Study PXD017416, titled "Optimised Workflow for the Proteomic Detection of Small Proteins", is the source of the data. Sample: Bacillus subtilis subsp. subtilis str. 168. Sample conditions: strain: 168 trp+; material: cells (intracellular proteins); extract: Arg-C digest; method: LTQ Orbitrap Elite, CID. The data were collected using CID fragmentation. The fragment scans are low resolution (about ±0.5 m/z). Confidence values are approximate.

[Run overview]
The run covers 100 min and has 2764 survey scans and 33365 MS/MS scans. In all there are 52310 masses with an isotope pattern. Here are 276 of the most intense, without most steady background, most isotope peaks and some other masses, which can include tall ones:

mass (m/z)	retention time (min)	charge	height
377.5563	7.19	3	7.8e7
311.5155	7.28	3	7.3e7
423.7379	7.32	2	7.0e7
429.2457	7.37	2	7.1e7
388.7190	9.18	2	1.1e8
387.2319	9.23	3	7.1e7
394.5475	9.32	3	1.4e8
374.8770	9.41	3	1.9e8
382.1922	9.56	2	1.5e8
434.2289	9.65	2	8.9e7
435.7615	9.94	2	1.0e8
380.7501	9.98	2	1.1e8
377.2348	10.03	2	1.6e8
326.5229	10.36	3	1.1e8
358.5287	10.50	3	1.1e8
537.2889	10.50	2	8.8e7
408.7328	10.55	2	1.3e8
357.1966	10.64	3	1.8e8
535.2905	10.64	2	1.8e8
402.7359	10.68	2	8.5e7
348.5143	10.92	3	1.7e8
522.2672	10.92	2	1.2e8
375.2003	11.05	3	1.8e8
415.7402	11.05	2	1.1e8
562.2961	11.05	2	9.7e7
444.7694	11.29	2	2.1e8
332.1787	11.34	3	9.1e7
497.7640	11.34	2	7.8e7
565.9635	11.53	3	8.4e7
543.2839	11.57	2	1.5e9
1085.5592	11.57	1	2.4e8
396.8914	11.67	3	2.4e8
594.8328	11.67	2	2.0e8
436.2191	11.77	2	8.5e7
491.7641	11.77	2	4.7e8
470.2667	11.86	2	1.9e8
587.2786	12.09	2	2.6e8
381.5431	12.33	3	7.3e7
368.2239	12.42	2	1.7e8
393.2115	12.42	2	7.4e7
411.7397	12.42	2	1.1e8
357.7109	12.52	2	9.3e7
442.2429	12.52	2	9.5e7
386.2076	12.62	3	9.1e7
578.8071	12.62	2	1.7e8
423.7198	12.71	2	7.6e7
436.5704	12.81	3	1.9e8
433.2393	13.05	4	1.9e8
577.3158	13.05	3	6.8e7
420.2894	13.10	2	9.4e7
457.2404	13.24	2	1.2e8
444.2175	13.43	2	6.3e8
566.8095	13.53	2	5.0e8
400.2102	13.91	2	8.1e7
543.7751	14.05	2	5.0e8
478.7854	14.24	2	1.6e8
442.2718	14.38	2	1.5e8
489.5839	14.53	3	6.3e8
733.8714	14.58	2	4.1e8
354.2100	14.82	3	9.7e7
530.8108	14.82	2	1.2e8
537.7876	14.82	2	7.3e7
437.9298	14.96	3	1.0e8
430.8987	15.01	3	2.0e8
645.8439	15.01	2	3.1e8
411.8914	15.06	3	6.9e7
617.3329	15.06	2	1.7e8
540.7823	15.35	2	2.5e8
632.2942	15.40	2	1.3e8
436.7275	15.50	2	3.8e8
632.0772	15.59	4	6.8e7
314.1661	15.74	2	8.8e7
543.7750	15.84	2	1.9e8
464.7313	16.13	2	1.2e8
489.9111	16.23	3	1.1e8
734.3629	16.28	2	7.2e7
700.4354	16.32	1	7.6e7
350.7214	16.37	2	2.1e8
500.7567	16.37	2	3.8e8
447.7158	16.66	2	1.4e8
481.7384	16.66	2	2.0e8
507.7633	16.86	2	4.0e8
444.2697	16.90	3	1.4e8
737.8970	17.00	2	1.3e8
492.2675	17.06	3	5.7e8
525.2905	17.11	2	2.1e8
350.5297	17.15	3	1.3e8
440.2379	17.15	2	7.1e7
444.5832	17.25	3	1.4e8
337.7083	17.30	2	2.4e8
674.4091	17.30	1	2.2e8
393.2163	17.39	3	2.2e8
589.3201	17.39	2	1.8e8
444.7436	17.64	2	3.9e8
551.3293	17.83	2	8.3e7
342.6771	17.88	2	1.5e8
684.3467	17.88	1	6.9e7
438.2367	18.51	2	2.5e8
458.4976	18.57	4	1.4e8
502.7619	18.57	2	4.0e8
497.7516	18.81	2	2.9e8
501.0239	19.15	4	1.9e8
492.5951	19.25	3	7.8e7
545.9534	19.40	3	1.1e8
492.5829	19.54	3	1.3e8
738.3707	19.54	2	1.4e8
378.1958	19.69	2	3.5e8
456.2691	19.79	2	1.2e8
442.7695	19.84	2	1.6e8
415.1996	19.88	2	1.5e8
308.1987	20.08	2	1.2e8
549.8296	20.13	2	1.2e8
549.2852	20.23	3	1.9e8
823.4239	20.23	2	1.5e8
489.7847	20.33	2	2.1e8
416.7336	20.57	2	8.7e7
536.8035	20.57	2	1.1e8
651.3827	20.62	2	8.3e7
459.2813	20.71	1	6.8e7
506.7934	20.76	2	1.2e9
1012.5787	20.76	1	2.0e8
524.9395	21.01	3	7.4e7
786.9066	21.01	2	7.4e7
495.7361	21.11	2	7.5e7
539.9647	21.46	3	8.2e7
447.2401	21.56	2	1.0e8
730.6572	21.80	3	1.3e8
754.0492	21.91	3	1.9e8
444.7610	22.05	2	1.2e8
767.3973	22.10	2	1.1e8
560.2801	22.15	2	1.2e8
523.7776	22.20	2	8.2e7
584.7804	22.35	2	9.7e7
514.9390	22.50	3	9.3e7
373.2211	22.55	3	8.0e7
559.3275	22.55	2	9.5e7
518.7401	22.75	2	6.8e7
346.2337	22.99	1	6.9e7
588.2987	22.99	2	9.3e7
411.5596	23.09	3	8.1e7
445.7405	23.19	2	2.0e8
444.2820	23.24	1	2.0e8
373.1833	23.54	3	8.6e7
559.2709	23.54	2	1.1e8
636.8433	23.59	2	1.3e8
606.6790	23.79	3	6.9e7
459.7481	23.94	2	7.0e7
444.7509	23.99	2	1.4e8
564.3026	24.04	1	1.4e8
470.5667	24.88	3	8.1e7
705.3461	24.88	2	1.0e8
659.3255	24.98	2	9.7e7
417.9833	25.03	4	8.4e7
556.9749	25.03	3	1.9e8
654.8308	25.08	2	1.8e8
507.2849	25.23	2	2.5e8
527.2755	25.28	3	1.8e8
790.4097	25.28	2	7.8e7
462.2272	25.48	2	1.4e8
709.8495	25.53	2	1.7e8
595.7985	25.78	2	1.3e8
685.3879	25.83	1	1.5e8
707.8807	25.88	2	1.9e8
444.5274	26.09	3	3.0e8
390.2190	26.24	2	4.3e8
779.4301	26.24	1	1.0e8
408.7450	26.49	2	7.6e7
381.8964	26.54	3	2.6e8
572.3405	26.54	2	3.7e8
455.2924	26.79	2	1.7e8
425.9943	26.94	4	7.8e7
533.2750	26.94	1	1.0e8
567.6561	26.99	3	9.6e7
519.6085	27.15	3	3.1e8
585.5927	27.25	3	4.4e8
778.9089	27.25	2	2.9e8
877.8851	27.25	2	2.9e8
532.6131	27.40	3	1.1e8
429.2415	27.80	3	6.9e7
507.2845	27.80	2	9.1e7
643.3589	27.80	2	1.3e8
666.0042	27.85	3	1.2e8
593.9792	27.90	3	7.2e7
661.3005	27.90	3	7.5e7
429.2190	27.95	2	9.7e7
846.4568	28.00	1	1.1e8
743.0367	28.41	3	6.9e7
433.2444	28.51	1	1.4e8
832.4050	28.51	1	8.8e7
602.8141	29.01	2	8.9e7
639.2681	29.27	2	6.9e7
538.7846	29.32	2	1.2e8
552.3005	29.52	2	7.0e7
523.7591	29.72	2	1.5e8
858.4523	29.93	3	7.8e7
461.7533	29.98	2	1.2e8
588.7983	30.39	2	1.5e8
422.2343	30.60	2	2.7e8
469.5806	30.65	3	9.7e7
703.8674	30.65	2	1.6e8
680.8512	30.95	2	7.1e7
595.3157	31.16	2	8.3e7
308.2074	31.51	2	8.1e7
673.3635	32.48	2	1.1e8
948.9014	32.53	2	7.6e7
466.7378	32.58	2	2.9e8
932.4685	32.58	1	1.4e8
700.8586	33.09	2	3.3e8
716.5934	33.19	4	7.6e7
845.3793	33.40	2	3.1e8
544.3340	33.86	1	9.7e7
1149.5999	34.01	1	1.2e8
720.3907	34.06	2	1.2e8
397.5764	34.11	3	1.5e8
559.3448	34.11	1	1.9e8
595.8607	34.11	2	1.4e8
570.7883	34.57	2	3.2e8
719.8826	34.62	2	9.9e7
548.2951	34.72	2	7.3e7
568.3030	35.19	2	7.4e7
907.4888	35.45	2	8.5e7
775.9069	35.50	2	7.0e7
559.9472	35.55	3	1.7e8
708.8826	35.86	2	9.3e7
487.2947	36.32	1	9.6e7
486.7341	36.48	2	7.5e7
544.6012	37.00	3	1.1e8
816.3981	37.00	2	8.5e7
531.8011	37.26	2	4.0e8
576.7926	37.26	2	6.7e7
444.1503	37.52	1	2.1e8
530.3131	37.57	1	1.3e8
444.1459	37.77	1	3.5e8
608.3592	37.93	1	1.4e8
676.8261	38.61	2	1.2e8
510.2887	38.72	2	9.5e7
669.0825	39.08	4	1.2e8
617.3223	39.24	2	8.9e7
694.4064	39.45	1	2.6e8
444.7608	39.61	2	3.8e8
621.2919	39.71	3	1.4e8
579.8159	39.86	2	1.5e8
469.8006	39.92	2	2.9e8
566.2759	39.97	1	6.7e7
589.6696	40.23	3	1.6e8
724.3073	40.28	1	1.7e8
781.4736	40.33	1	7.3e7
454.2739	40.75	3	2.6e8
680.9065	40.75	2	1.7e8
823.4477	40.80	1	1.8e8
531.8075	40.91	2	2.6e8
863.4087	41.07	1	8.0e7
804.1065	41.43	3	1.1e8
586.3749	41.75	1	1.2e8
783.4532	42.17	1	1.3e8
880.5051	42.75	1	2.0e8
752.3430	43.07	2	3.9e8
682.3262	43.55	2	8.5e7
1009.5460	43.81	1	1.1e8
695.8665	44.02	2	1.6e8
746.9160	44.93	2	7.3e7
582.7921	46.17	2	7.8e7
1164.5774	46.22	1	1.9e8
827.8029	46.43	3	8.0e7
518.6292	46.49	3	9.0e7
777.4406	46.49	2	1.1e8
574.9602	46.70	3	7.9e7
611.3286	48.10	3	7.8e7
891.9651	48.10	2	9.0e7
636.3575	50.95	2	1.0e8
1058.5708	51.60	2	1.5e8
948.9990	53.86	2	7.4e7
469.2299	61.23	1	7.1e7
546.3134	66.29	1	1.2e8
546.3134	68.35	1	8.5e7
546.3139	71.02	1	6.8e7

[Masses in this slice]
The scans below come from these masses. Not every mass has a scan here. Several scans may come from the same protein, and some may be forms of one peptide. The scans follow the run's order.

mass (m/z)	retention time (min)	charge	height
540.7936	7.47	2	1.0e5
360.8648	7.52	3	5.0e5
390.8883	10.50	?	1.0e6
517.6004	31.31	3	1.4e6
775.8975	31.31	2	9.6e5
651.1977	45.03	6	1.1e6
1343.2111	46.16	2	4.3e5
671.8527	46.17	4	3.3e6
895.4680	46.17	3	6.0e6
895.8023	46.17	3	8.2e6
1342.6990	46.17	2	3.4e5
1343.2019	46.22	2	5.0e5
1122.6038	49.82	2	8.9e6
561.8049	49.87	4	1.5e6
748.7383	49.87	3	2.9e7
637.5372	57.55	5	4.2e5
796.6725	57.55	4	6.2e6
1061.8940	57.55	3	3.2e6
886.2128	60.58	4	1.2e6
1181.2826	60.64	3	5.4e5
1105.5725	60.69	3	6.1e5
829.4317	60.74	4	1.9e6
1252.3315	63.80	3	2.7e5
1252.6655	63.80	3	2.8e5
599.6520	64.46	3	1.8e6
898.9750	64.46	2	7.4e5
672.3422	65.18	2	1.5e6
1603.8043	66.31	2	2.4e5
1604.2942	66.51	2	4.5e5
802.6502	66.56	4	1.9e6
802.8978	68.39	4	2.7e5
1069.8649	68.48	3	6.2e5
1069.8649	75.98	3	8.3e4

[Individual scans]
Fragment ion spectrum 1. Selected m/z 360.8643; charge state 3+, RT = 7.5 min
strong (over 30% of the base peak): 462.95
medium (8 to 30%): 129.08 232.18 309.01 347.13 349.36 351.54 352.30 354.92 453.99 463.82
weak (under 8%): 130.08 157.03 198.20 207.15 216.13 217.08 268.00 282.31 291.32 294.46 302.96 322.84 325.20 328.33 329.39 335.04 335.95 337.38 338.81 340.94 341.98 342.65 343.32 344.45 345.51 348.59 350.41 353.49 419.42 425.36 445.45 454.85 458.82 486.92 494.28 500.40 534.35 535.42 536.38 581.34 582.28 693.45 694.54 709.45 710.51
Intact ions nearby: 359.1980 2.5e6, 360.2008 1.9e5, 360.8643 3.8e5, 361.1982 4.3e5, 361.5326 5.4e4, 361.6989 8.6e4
Shortlist:
1. GVSKKSFDGR (0.99)
Fragment annotation: y2 (232.18) | y3 (347.13) | y4 (494.28) | y5 (581.34) | y6 (709.45) | y7^2 (419.42) | y8^2 (462.95) | y8^3 (309.01) | b5 (500.40) | b8^2 (425.36) | a2 (129.08) | a3 (216.13) | b9^2 or y8-18^2 (453.99) | prec-18^3 (354.92) | y5 13C (582.28) | y6 13C (710.51)

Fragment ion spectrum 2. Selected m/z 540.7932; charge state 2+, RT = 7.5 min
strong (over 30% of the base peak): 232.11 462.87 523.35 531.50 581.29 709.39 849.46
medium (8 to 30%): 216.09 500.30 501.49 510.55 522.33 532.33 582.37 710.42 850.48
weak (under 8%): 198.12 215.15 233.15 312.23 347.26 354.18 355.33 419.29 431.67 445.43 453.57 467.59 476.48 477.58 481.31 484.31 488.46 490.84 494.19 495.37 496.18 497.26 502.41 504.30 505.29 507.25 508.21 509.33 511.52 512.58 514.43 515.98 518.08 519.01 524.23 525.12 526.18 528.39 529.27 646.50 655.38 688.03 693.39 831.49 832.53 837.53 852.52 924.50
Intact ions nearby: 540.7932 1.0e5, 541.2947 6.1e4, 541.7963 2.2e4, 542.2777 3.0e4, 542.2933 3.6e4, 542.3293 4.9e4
Same neutral mass as scan 1, at another charge and at about the same time. The peaks in common include that scan's b5, y2, y3, y4, y5, y6 and y8^2.
Shortlist:
1. GVSKKSFDGR (0.99)
Fragment annotation: y2 (232.11) | y3 (347.26) | y4 (494.19) | y5 (581.29) | y6 (709.39) | y7 (837.53) | y8 (924.50) | y8^2 (462.87) | b5 (500.30) | b8 (849.46) | y2-17 (215.15) | b4-18 (354.18) | b8-18 (831.49) | a3 (216.09) | prec-18^2 (531.50) | y5 13C (582.37) | y6 13C (710.42) | b8 13C (850.48)

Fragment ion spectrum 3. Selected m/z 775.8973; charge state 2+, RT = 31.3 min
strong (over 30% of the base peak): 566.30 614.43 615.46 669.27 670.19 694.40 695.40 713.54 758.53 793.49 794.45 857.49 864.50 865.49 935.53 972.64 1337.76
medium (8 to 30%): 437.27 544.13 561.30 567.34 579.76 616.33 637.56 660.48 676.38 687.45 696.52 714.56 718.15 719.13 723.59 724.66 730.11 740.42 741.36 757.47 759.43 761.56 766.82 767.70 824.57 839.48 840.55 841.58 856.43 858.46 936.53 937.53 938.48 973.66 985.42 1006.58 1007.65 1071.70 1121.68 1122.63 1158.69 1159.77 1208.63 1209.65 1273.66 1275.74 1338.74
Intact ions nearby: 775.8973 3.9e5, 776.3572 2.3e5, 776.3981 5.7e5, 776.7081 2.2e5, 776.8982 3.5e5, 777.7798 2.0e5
Shortlist:
1. NYDSVMQVPKIEK (0.99)
Fragment annotation: y5 (614.43) | y6 (713.54) | y7 (841.58) | y8 (972.64) | y9 (1071.70) | y10 (1158.69) | y11 (1273.66) | y11^2 (637.56) | y12^2 (719.13) | b11 (1275.74) | y7-17 (824.57) | b5-18 (561.30) | prec-18^2 (766.82) | y5 13C (615.46) | y6 13C (714.56) | y8 13C (973.66) | y10 13C (1159.77)

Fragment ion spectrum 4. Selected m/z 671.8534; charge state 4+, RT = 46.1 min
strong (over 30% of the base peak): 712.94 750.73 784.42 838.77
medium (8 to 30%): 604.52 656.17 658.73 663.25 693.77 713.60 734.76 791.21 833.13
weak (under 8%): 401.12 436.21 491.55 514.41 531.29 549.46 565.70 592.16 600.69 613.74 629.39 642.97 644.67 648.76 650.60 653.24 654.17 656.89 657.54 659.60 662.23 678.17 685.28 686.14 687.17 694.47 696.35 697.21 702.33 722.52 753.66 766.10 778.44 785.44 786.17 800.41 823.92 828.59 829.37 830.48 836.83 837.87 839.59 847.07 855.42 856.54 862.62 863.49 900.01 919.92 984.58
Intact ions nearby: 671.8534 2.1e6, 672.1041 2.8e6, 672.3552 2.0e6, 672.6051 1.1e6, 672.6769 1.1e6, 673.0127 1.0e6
Shortlist:
1. GNYTLGIKEQLIFPEIDYDKVTK (0.99)
Fragment annotation: y10^2 (604.52) | y12^2 (734.76) | y13^2 (791.21) | y16^3 (656.17) | y17^3 (693.77) | y18^3 (712.94) | y19^3 (750.73) | y20^3 (784.42) | y21^3 (838.77) | b4 (436.21)

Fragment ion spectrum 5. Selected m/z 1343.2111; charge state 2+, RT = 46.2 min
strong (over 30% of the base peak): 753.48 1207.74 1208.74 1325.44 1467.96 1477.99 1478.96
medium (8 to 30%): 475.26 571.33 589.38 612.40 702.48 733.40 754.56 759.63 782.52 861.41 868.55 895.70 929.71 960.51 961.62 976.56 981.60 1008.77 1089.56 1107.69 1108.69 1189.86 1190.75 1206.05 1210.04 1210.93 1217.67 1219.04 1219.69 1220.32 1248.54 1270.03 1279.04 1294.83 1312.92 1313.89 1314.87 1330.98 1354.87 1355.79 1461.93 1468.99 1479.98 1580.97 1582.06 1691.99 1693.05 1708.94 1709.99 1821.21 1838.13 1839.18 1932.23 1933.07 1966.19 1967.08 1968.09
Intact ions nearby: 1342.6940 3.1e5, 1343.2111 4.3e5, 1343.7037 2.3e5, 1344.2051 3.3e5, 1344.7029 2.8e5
Shortlist:
1. GNYTLGIKEQLIFPEIDYDKVTK with an M+1 precursor (0.95)
Fragment annotation: y6 (753.48) | y7 (868.55) | y8 (981.60) | y10 (1207.74) | y11 (1354.87) | y12 (1467.96) | y13 (1580.97) | y14 (1708.94) | y15 (1838.13) | y16 (1966.19) | b9 (976.56) | b11 (1217.67) | b12 (1330.98) | b13 (1477.99) | b17 (1932.23) | b22^2 (1270.03) | y14-17 (1691.99) | b6-17 (589.38) | b7-17 (702.48) | b12-18 (1312.92) | b12-17 (1313.89) | y6 13C (754.56) | y10 13C (1208.74) | b12-17 13C (1314.87) | y11 13C (1355.79) | y12 13C (1468.99) | b13 13C (1478.96) | y13 13C (1582.06) | y14-17 13C (1693.05) | y14 13C (1709.99) | y15 13C (1839.18) | b17 13C (1933.07) | y16 13C (1967.08)

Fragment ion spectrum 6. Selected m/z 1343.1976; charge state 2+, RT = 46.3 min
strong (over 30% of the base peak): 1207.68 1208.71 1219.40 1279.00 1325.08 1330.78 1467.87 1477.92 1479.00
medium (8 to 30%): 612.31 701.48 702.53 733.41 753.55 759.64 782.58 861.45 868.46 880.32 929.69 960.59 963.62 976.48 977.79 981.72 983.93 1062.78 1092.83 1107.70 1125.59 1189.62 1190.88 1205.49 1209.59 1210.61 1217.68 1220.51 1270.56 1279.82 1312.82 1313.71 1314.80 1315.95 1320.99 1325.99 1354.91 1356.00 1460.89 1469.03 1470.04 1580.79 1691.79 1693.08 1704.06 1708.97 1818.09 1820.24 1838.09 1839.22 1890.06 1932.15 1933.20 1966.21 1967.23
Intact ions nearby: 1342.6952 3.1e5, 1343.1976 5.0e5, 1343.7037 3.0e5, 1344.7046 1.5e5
Shortlist:
1. GNYTLGIKEQLIFPEIDYDKVTK with an M+1 precursor (0.95)
Fragment annotation: y6 (753.55) | y7 (868.46) | y8 (981.72) | y10 (1207.68) | y11 (1354.91) | y12 (1467.87) | y14 (1708.97) | y15 (1838.09) | y16 (1966.21) | b9 (976.48) | b11 (1217.68) | b12 (1330.78) | b13 (1477.92) | b15 (1704.06) | b17 (1932.15) | b21^2 (1219.40) | y8-18 (963.62) | b7-18 (701.48) | b7-17 (702.53) | b12-18 (1312.82) | b13-17 (1460.89) | y10 13C (1208.71) | b12-18 13C (1313.71) | y11 13C (1356.00) | y12 13C (1469.03) | b13 13C (1479.00) | y15 13C (1839.22) | b17 13C (1933.20) | y16 13C (1967.23)

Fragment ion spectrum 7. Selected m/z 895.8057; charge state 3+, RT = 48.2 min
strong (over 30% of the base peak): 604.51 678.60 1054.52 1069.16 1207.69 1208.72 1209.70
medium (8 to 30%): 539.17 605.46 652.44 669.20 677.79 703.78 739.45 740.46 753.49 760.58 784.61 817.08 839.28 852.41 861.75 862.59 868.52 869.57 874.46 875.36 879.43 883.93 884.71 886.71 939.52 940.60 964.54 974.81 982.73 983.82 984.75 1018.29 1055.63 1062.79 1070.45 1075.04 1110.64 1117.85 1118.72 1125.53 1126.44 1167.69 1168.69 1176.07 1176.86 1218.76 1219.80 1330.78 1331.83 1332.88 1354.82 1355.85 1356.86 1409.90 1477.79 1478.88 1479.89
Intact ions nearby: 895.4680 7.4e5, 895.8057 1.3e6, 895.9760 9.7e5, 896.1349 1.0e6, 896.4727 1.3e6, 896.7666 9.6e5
Shortlist:
1. GNYTLGIKEQ[+0.9840]LIFPEIDYDKVTK (0.75)
2. GNYTLGIKEQLIFPEIDYDKVTK with an M+1 precursor (0.05)
3. other (0.20)
The 1 Da shift has two readings: isotope or deamidation.
Fragment annotation for the first candidate: y6 (753.49) | y7 (868.52) | y9 (1110.64) | y10 (1207.69) | y10^2 (604.51) | y11 (1354.82) | y11^2 (677.79) | y18^2 (1069.16) | b11 (1218.76) | b12 (1331.83) | b13 (1478.88) | b21^2 (1219.80) | y8-17 (964.54) | y10 13C (1208.72) | b12 13C (1332.88) | y11 13C (1355.85) | b13 13C (1479.89)

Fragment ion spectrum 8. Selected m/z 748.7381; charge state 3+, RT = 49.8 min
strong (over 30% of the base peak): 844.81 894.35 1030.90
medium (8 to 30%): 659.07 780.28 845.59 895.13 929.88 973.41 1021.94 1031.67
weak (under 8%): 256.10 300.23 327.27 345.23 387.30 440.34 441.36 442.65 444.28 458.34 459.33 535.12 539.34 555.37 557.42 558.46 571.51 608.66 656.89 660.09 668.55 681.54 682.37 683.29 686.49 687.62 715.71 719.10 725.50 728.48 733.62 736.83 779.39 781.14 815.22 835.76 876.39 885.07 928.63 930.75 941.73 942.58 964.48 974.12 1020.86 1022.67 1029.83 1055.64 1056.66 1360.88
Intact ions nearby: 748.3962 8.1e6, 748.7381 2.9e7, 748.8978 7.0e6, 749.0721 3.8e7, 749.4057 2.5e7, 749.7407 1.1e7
Shortlist:
1. AIDSAVEELTFIAGQKPVVTR (0.99)
Fragment annotation: y5 (571.51) | y10^2 (535.12) | y11^2 (608.66) | y12^2 (659.07) | y13^2 (715.71) | y14^2 (780.28) | y15^2 (844.81) | y16^2 (894.35) | y17^2 (929.88) | y18^2 (973.41) | y19^2 (1030.90) | y20^3 (725.50) | b5 (458.34) | b6 (557.42) | b7 (686.49) | b10 (1029.83) | y15-18^2 (835.76) | y19-18^2 (1021.94) | b5-18 (440.34) | b6-18 (539.34) | b5 13C (459.33) | b6 13C (558.46)

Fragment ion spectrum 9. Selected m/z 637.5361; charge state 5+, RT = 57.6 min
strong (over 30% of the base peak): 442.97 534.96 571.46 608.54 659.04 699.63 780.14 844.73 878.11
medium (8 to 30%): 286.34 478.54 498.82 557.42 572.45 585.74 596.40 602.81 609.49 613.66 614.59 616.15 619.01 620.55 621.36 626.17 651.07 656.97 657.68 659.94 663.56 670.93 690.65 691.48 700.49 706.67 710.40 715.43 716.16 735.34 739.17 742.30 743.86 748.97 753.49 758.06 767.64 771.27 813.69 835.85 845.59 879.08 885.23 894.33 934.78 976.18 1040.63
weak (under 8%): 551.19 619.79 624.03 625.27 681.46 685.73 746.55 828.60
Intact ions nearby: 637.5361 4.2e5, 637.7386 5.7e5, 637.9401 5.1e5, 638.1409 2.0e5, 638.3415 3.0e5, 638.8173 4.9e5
Relative to scan 8, this peptide measures about 939.45 Da heavier. Shared peaks include scan 8's y5, y10^2, y11^2, y12^2, y14^2, y15^2 and y16^2.
Shortlist:
1. GVGDAVQNAKAIDSAVEELTFIAGQKPVVTR (0.90)
Fragment annotation: y5 (571.46) | y5^2 (286.34) | y8^2 (442.97) | y10^2 (534.96) | y11^2 (608.54) | y12^2 (659.04) | y14^2 (780.14) | y15^2 (844.73) | y16^2 (894.33) | b13^2 (620.55) | b17^2 (813.69) | b18^2 (878.11) | b19^2 (934.78) | y6-18 (681.46) | b20-18^2 (976.18) | b15^2 or y6 (699.63) | b16^2 or y21^3 (748.97) | y5 13C (572.45)

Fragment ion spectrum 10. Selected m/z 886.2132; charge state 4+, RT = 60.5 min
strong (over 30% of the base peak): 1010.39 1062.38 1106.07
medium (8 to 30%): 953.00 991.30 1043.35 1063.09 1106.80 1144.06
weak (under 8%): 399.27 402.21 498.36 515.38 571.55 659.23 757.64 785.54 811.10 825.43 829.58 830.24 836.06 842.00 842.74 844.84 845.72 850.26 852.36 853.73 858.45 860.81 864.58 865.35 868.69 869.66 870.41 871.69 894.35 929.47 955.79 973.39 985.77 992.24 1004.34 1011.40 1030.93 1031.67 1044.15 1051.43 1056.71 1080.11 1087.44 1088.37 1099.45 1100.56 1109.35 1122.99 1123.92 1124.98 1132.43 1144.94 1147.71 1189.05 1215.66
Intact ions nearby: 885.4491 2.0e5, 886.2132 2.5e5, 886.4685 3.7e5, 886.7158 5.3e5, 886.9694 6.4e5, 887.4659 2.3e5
Against scan 8, the neutral mass is about 1297.63 Da heavier. Shared peaks include that scan's y17^2, y18^2 and y19^2.
Shortlist:
1. INMGVGDAVQNAKAIDSAVEELTFIAGQKPVVTR (0.99)
Fragment annotation: y17^2 (929.47) | y18^2 (973.39) | y19^2 (1030.93) | y21^2 (1122.99) | y27^3 (953.00) | y30^3 (1043.35) | y31^3 (1062.38) | y32^3 (1106.07) | y33^3 (1144.06) | b29^3 or y28^3 (991.30)

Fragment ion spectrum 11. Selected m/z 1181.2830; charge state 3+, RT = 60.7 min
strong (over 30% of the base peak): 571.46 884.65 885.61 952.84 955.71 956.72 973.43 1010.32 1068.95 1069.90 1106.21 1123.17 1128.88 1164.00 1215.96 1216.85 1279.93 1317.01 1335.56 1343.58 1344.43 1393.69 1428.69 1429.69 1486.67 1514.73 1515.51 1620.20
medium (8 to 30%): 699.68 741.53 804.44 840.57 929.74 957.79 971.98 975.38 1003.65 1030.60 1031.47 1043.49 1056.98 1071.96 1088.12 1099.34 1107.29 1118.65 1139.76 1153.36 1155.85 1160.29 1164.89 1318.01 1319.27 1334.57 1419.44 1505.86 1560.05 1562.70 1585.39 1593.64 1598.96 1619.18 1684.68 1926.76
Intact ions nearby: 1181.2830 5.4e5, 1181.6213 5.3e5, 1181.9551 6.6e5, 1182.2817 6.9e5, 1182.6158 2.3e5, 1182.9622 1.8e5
The same neutral mass as scan 10, in a different charge state and at about the same time. Recurring here: that scan's y17^2, y18^2, y19^2 and y27^3.
Shortlist:
1. INMGVGDAVQNAKAIDSAVEELTFIAGQKPVVTR (0.90)
Fragment annotation: y5 (571.46) | y6 (699.68) | y8 (884.65) | y9 (955.71) | y10 (1068.95) | y11 (1215.96) | y12 (1317.01) | y13 (1429.69) | y17^2 (929.74) | y18^2 (973.43) | y19^2 (1030.60) | y25^2 (1343.58) | y27^2 (1428.69) | y27^3 (952.84) | y29^2 (1514.73) | y29^3 (1010.32) | b23^2 (1164.00) | b29^2 (1486.67) | b33^2 (1684.68) | y25-18^2 (1334.57) | y27-18^2 (1419.44) | b8-17 (741.53) | b9-17 (840.57) | b31^3 or b21^2 (1056.98) | y8 13C (885.61) | y9 13C (956.72) | y10 13C (1069.90) | y11 13C (1216.85) | y12 13C (1318.01)

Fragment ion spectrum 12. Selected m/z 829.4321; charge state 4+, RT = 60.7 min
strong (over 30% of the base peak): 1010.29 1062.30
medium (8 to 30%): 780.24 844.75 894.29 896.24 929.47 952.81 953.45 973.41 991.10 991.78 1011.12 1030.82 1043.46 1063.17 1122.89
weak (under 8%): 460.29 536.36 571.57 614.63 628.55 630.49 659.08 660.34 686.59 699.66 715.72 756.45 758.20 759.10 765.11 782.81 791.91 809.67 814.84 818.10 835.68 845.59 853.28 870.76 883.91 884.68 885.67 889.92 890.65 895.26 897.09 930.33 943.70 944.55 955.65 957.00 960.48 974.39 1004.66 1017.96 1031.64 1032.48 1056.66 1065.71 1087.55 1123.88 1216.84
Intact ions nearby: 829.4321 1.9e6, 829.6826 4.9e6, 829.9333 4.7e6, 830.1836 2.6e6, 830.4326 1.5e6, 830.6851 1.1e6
Relative to scan 9, the neutral mass is about 131.06 Da heavier. Shared peaks include that scan's y14^2, y15^2 and y16^2.
Shortlist:
1. MGVGDAVQNAKAIDSAVEELTFIAGQKPVVTR (0.99)
Fragment annotation: y8 (884.68) | y9 (955.65) | y14^2 (780.24) | y15^2 (844.75) | y16^2 (894.29) | y17^2 (929.47) | y18^2 (973.41) | y19^2 (1030.82) | y21^2 (1122.89) | y25^3 (896.24) | y27^3 (952.81) | y29^3 (1010.29) | y31^3 (1062.30) | b5 (460.29) | b11^2 (536.36) | b16^2 (765.11) | b20-18^2 or y28^3 (991.10) | y8 13C (885.67)

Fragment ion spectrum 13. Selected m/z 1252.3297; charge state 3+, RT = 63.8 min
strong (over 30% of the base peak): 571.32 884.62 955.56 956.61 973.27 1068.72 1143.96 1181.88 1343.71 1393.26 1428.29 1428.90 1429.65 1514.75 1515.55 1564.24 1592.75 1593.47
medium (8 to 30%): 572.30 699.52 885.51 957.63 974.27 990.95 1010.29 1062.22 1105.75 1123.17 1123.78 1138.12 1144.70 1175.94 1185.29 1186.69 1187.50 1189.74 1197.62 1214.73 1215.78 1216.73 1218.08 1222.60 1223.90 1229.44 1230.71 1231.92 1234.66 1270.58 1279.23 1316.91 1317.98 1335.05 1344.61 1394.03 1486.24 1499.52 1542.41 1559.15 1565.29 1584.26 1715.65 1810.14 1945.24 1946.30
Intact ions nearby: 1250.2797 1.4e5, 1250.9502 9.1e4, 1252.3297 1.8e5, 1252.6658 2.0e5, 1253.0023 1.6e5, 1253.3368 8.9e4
Shortlist:
1. IVINMGVGDAVQ[+0.9840]NAKAIDSAVEELTFIAGQKPVVTR (0.45)
2. IVINMGVGDAVQN[+0.9840]AKAIDSAVEELTFIAGQKPVVTR (0.25)
3. other (0.30)
The doubt is over which residue is modified.
Fragment annotation for the first candidate: y6 (699.52) | y8 (884.62) | y9 (955.56) | y10 (1068.72) | y11 (1215.78) | y12 (1316.91) | y13 (1429.65) | y18 (1945.24) | y18^2 (973.27) | y22^2 (1186.69) | y23^2 (1222.60) | y24^2 (1279.23) | y25^2 (1343.71) | y26^2 (1393.26) | y27^2 (1428.90) | y28^2 (1486.24) | y29^2 (1514.75) | y29^3 (1010.29) | y30^2 (1564.24) | y33^2 (1715.65) | y33^3 (1143.96) | y34^3 (1181.88) | y35^3 (1214.73) | y11-18 (1197.62) | y5 or b5 (571.32) | b31^3 or y31^3 (1062.22) | y31^2 or b31^2 (1592.75) | y8 13C (885.51) | y11 13C (1216.73) | y12 13C (1317.98) | y18 13C (1946.30)

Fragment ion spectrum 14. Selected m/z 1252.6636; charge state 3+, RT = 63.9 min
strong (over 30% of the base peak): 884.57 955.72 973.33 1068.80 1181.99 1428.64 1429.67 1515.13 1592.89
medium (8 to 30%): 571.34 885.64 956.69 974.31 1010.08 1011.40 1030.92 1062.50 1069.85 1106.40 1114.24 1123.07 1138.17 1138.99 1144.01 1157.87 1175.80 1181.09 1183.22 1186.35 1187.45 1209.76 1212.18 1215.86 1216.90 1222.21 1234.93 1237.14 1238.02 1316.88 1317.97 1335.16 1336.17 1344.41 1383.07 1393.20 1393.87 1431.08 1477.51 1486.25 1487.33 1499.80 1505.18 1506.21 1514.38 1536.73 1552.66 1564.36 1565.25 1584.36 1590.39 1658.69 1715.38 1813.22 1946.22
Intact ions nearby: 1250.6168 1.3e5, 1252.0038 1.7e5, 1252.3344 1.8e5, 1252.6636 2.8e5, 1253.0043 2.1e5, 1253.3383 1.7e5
Shortlist:
1. IVINMGVGDAVQN[+0.9840]AKAIDSAVEELTFIAGQKPVVTR with an M+1 precursor (0.75)
2. IVINMGVGDAVQ[+0.9840]NAKAIDSAVEELTFIAGQKPVVTR with an M+1 precursor (0.10)
Fragment annotation for the first candidate: y8 (884.57) | y9 (955.72) | y10 (1068.80) | y11 (1215.86) | y12 (1316.88) | y13 (1429.67) | y18^2 (973.33) | y19^2 (1030.92) | y21^2 (1123.07) | y23^2 (1222.21) | y26^2 (1393.20) | y27^2 (1428.64) | y28^2 (1486.25) | y29^2 (1515.13) | y30^2 (1564.36) | y32^2 (1658.69) | y33^2 (1715.38) | y34^3 (1181.99) | y28-18^2 (1477.51) | y5 or b5 (571.34) | y31^3 or b31^3 (1062.50) | y31^2 or b31^2 (1592.89) | y8 13C (885.64) | y9 13C (956.69) | y10 13C (1069.85) | y11 13C (1216.90)

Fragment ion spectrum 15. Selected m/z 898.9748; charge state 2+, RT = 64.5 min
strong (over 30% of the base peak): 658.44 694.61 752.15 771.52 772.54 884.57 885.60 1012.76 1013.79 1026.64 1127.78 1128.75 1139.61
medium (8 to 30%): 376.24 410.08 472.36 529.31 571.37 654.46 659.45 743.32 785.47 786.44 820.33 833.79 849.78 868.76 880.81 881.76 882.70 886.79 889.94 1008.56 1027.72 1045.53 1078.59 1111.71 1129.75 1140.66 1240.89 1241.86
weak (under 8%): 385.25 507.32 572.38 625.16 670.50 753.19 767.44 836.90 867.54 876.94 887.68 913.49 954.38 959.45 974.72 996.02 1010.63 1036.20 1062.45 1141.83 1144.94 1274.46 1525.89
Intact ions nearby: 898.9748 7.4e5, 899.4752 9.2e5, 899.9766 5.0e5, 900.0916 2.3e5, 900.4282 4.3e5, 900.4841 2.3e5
Shortlist:
1. MYDFLDKLISVSLPR (0.99)
Fragment annotation: y3 (385.25) | y4 (472.36) | y5 (571.37) | y6 (658.44) | y7 (771.52) | y8 (884.57) | y9 (1012.76) | y10 (1127.78) | y11 (1240.89) | y12^2 (694.61) | y13^2 (752.15) | y14^2 (833.79) | b3 (410.08) | b5 (670.50) | b6 (785.47) | b7 (913.49) | b8 (1026.64) | b9 (1139.61) | b13 (1525.89) | y8-17 (867.54) | b6-18 (767.44) | b8-18 (1008.56) | a4 (529.31) | prec-18^2 (889.94) | y5 13C (572.38) | y6 13C (659.45) | y7 13C (772.54) | b6 13C (786.44) | y8 13C (885.60) | y9 13C (1013.79) | b8 13C (1027.72) | y10 13C (1128.75) | b9 13C (1140.66) | y11 13C (1241.86)

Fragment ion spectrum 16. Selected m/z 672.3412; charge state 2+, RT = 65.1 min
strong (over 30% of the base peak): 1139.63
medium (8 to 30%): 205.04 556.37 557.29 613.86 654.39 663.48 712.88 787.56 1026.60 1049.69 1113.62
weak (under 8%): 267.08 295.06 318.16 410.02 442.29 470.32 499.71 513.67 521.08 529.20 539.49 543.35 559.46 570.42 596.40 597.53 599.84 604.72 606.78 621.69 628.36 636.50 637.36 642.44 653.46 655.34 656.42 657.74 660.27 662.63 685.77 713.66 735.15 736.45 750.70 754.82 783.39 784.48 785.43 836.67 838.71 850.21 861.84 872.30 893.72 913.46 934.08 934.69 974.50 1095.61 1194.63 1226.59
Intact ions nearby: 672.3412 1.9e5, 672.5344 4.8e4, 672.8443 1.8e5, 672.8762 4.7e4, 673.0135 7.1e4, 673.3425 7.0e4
Against scan 15, this peptide measures about 453.27 Da lighter. Recurring here: that scan's b6, b7, b8 and b9. Shifted by that mass: scan 15's y6 to 205.04 (y2 here), y7 to 318.16 (y3 here), y9 to 559.46 (y5 here), y11 to 787.56 (y7 here).
Shortlist:
1. MYDFLDKLISV (0.99)
Fragment annotation: y2 (205.04) | y3 (318.16) | y5 (559.46) | y7 (787.56) | y8 (934.69) | y9 (1049.69) | b4 (557.29) | b6 (785.43) | b7 (913.46) | b8 (1026.60) | b9 (1139.63) | b10 (1226.59) | b10^2 (613.86) | y6-18 (656.42) | y10-18 (1194.63) | a4 (529.20) | prec-18^2 (663.48)

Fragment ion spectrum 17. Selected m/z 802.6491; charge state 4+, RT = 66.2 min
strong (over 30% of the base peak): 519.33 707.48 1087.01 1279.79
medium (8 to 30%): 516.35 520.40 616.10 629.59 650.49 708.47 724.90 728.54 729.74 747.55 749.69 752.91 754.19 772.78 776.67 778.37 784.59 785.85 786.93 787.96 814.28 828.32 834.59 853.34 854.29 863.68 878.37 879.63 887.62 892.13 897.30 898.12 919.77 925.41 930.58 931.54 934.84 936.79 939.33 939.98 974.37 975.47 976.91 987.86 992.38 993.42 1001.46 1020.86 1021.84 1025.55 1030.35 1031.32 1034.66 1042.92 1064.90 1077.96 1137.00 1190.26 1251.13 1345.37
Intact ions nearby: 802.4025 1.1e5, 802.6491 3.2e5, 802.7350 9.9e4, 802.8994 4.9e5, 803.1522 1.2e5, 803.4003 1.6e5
Shortlist:
1. GMDIVIVTTANTDEEAR[+0.9840]ELLTQVGMPFQK (0.40)
2. GMDIVIVTTAN[+0.9840]TDEEARELLTQVGMPFQK (0.30)
3. GMDIVIVTTANTDEEARELLTQ[+0.9840]VGMPFQK (0.15)
4. other (0.15)
The doubt is over which residue is modified.
Fragment annotation for the first candidate: y4 (519.33) | y5 (650.49) | y6 (707.48) | y16^2 (939.33) | y21^2 (1190.26) | b5 (516.35) | b6 (629.59) | b7 (728.54) | b9 (930.58) | b18^2 (974.37) | b20^2 (1087.01) | b23^2 (1251.13) | b24^2 (1279.79) | b25^2 (1345.37) | y4 13C (520.40) | y6 13C (708.47) | b7 13C (729.74)

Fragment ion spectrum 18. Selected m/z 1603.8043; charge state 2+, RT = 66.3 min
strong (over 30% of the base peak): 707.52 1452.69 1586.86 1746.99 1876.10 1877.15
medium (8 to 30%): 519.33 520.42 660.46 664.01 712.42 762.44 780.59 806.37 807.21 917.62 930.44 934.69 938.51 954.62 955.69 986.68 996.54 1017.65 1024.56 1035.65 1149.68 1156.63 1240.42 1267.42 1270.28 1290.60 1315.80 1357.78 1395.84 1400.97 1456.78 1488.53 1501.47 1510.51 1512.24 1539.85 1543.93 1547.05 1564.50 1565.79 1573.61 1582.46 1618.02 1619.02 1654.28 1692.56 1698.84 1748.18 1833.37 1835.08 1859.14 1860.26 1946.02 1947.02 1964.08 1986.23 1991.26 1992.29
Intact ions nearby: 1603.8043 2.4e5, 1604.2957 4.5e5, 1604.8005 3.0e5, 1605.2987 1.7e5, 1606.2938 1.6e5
Shortlist:
1. GMDIVIVTTANTDEEARELLTQVGMPFQK (0.99)
Fragment annotation: y4 (519.33) | y6 (707.52) | y8 (934.69) | y9 (1035.65) | y13 (1547.05) | y14 (1618.02) | y15 (1746.99) | y16 (1876.10) | y16^2 (938.51) | y22^2 (1240.42) | y25^2 (1395.84) | y26^2 (1452.69) | b18 (1946.02) | y8-17 (917.62) | y9-18 (1017.65) | y14 13C (1619.02) | y15 13C (1748.18) | y16 13C (1877.15) | b18 13C (1947.02)

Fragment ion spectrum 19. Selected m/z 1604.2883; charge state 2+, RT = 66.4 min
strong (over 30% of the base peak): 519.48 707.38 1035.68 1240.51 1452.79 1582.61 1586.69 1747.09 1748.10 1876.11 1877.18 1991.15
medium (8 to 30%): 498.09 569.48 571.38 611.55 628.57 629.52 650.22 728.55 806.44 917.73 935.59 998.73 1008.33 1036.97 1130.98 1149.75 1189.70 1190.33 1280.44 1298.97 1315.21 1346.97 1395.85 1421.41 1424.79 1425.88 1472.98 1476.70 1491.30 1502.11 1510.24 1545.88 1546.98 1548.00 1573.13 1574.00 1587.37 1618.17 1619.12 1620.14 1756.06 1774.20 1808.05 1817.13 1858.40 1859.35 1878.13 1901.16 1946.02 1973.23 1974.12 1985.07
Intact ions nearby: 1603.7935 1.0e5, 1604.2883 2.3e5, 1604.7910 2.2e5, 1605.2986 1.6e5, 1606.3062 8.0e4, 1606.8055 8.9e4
Against scan 18, the neutral mass is about 0.97 Da heavier. The peaks in common include scan 18's b18, y4, y6 and y26^2.
Shortlist:
1. GMDIVIVTTANTDEEARELLTQ[+0.9840]VGMPFQK (0.65)
2. GMDIVIVTTAN[+0.9840]TDEEARELLTQVGMPFQK (0.20)
3. other (0.15)
Fragment annotation for the first candidate: y4 (519.48) | y6 (707.38) | y7 (806.44) | y8 (935.59) | y10 (1149.75) | y13 (1548.00) | y14 (1619.12) | y15 (1748.10) | y21^2 (1190.33) | y24^2 (1346.97) | y26^2 (1452.79) | b7 (728.55) | b17 (1817.13) | b18 (1946.02) | y8-18 (917.73) | y17-18 (1974.12) | b6-18 (611.55) | y14 13C (1620.14)

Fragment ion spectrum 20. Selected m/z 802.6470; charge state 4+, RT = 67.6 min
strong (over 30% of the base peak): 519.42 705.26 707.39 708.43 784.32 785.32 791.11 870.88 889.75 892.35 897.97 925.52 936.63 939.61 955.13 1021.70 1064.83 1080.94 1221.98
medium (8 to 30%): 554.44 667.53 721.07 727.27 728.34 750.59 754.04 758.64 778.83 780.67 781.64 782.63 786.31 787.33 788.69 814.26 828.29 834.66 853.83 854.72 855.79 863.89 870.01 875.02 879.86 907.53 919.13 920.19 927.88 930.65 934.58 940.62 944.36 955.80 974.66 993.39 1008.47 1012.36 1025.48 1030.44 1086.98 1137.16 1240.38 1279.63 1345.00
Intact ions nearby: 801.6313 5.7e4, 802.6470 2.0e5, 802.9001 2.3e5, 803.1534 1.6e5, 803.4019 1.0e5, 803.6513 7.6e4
Shortlist: no reliable match

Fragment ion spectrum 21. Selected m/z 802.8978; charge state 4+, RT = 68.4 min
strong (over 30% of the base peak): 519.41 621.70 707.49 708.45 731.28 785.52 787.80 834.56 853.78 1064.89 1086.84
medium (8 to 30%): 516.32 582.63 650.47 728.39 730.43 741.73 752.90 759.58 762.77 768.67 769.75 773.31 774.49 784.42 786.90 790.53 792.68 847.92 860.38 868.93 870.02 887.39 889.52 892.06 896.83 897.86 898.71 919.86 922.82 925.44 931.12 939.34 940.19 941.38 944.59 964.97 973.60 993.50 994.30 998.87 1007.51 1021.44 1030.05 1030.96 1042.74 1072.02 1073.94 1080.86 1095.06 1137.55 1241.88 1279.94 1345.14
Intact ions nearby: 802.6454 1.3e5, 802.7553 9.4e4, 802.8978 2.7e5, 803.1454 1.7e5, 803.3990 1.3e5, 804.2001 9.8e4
Shortlist:
1. GMDIVIVTTAN[+0.9840]TDEEARELLTQVGMPFQK with an M+1 precursor (0.65)
2. GMDIVIVTTAN[+0.9840]TDEEARELLTQ[+0.9840]VGMPFQK (0.10)
3. GMDIVIVTTANTDEEAR[+0.9840]ELLTQ[+0.9840]VGMPFQK (0.05)
4. other (0.20)
Fragment annotation for the first candidate: y4 (519.41) | y5 (650.47) | y6 (707.49) | y27^3 (1007.51) | b5 (516.32) | b7 (728.39) | b14^2 (731.28) | b19^2 (1030.96) | b20^2 (1086.84) | b24^2 (1279.94) | y6 13C (708.45)

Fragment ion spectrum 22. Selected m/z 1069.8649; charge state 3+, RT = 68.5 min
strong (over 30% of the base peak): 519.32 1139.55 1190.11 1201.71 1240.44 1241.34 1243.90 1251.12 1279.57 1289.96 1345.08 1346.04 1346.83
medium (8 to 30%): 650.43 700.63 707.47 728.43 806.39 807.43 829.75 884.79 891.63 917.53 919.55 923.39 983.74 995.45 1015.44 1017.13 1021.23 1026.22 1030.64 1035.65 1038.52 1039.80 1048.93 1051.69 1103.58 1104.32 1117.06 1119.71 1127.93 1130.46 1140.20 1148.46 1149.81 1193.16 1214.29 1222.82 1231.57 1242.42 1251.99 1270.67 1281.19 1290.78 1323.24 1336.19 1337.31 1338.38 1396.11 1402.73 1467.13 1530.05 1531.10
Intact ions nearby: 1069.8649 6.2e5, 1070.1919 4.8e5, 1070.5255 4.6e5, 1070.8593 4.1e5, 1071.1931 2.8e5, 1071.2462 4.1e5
Relative to scan 18, this peptide measures about 0.98 Da heavier. Recurring here: that scan's y4, y6, y9, y22^2 and y25^2.
Shortlist:
1. GMDIVIVTTAN[+0.9840]TDEEARELLTQVGMPFQK (0.80)
2. other (0.20)
Fragment annotation: y4 (519.32) | y5 (650.43) | y6 (707.47) | y7 (806.39) | y9 (1035.65) | y10 (1148.46) | y19^2 (1104.32) | y20^2 (1139.55) | y21^2 (1190.11) | y22^2 (1240.44) | y23^2 (1289.96) | y24^2 (1346.83) | y25^2 (1396.11) | b7 (728.43) | b19^2 (1030.64) | b22^2 (1201.71) | b23^2 (1251.12) | b24^2 (1279.57) | b25^2 (1345.08) | b27^2 (1467.13) | b28^2 (1531.10) | y8-17 (917.53) | b24-18^2 (1270.67) | b25-18^2 (1336.19)

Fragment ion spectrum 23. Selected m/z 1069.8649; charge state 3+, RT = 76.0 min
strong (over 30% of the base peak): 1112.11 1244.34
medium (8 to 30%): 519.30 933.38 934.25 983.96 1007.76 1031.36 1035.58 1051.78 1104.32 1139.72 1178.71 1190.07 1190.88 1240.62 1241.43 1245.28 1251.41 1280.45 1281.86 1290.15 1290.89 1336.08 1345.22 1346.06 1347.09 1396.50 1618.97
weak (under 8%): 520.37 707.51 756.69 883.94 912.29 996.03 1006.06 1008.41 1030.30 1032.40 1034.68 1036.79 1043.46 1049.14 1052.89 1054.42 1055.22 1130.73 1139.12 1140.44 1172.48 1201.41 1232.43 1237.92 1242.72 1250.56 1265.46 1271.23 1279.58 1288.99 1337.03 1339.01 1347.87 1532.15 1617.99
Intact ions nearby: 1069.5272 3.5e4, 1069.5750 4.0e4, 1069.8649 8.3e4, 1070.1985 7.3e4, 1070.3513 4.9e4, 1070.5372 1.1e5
Relative to scan 18, this peptide measures about 0.98 Da heavier. Shared peaks include scan 18's y4, y6, y9, y14 and y22^2.
Shortlist:
1. GMDIVIVTTAN[+0.9840]TDEEARELLTQVGMPFQK (0.85)
2. other (0.15)
Fragment annotation: y4 (519.30) | y6 (707.51) | y9 (1035.58) | y14 (1617.99) | y17^2 (996.03) | y19^2 (1104.32) | y20^2 (1139.72) | y21^2 (1190.07) | y22^2 (1240.62) | y23^2 (1290.15) | y24^2 (1347.09) | y25^2 (1396.50) | b23^2 (1251.41) | b24^2 (1279.58) | b25^2 (1345.22) | b25-18^2 (1336.08)

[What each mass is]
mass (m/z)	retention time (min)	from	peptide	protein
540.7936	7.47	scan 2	GVSKKSFDGR	rplE
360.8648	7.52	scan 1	GVSKKSFDGR	rplE
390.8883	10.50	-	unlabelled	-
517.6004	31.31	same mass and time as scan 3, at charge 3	NYDSVMQVPKIEK	rplE
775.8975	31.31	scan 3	NYDSVMQVPKIEK	rplE
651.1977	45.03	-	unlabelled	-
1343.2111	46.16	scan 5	GNYTLGIKEQLIFPEIDYDKVTK with an M+1 precursor	rplE
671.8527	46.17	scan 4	GNYTLGIKEQLIFPEIDYDKVTK	rplE
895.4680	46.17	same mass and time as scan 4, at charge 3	GNYTLGIKEQLIFPEIDYDKVTK	rplE
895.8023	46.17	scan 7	GNYTLGIKEQ[+0.9840]LIFPEIDYDKVTK (uncertain)	rplE, if the peptide is right
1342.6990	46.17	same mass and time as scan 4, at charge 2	GNYTLGIKEQLIFPEIDYDKVTK	rplE
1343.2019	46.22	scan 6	GNYTLGIKEQLIFPEIDYDKVTK with an M+1 precursor	rplE
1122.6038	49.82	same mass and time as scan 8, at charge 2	AIDSAVEELTFIAGQKPVVTR	rplE
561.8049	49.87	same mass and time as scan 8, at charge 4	AIDSAVEELTFIAGQKPVVTR	rplE
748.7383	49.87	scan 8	AIDSAVEELTFIAGQKPVVTR	rplE
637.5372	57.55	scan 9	GVGDAVQNAKAIDSAVEELTFIAGQKPVVTR	rplE
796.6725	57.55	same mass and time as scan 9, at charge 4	GVGDAVQNAKAIDSAVEELTFIAGQKPVVTR	rplE
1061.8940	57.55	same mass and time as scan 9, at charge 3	GVGDAVQNAKAIDSAVEELTFIAGQKPVVTR	rplE
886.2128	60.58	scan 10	INMGVGDAVQNAKAIDSAVEELTFIAGQKPVVTR	rplE
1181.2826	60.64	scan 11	INMGVGDAVQNAKAIDSAVEELTFIAGQKPVVTR	rplE
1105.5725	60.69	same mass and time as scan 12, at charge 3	MGVGDAVQNAKAIDSAVEELTFIAGQKPVVTR	rplE
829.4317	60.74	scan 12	MGVGDAVQNAKAIDSAVEELTFIAGQKPVVTR	rplE
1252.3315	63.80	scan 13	IVINMGVGDAVQ[+0.9840]NAKAIDSAVEELTFIAGQKPVVTR (only a guess)	rplE, if the peptide is right
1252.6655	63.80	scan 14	IVINMGVGDAVQN[+0.9840]AKAIDSAVEELTFIAGQKPVVTR with an M+1 precursor (uncertain)	rplE
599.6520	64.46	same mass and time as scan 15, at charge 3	MYDFLDKLISVSLPR	rplE
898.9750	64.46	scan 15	MYDFLDKLISVSLPR	rplE
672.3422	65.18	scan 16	MYDFLDKLISV	rplE
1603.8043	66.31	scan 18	GMDIVIVTTANTDEEARELLTQVGMPFQK	rplE
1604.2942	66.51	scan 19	GMDIVIVTTANTDEEARELLTQ[+0.9840]VGMPFQK (uncertain)	rplE
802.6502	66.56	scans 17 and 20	GMDIVIVTTANTDEEAR[+0.9840]ELLTQVGMPFQK (site uncertain)	rplE
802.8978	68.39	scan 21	GMDIVIVTTAN[+0.9840]TDEEARELLTQVGMPFQK with an M+1 precursor (modification uncertain)	rplE
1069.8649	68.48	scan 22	GMDIVIVTTAN[+0.9840]TDEEARELLTQVGMPFQK (uncertain)	rplE, if the peptide is right
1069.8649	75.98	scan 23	GMDIVIVTTAN[+0.9840]TDEEARELLTQVGMPFQK	rplE

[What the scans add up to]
- Scans 1, 2, 3, 4, 5, 6, 8, 9, 10, 11, 12, 14, 15, 16, 17, 18, 19, 21 and 23: 11 peptides of Large ribosomal subunit protein uL5 (rplE, P12877). These scans cover residues 21-69, 96-110, 116-148 and 151-179 of its 179 residues. Scans 7, 13 and 22 may belong here too.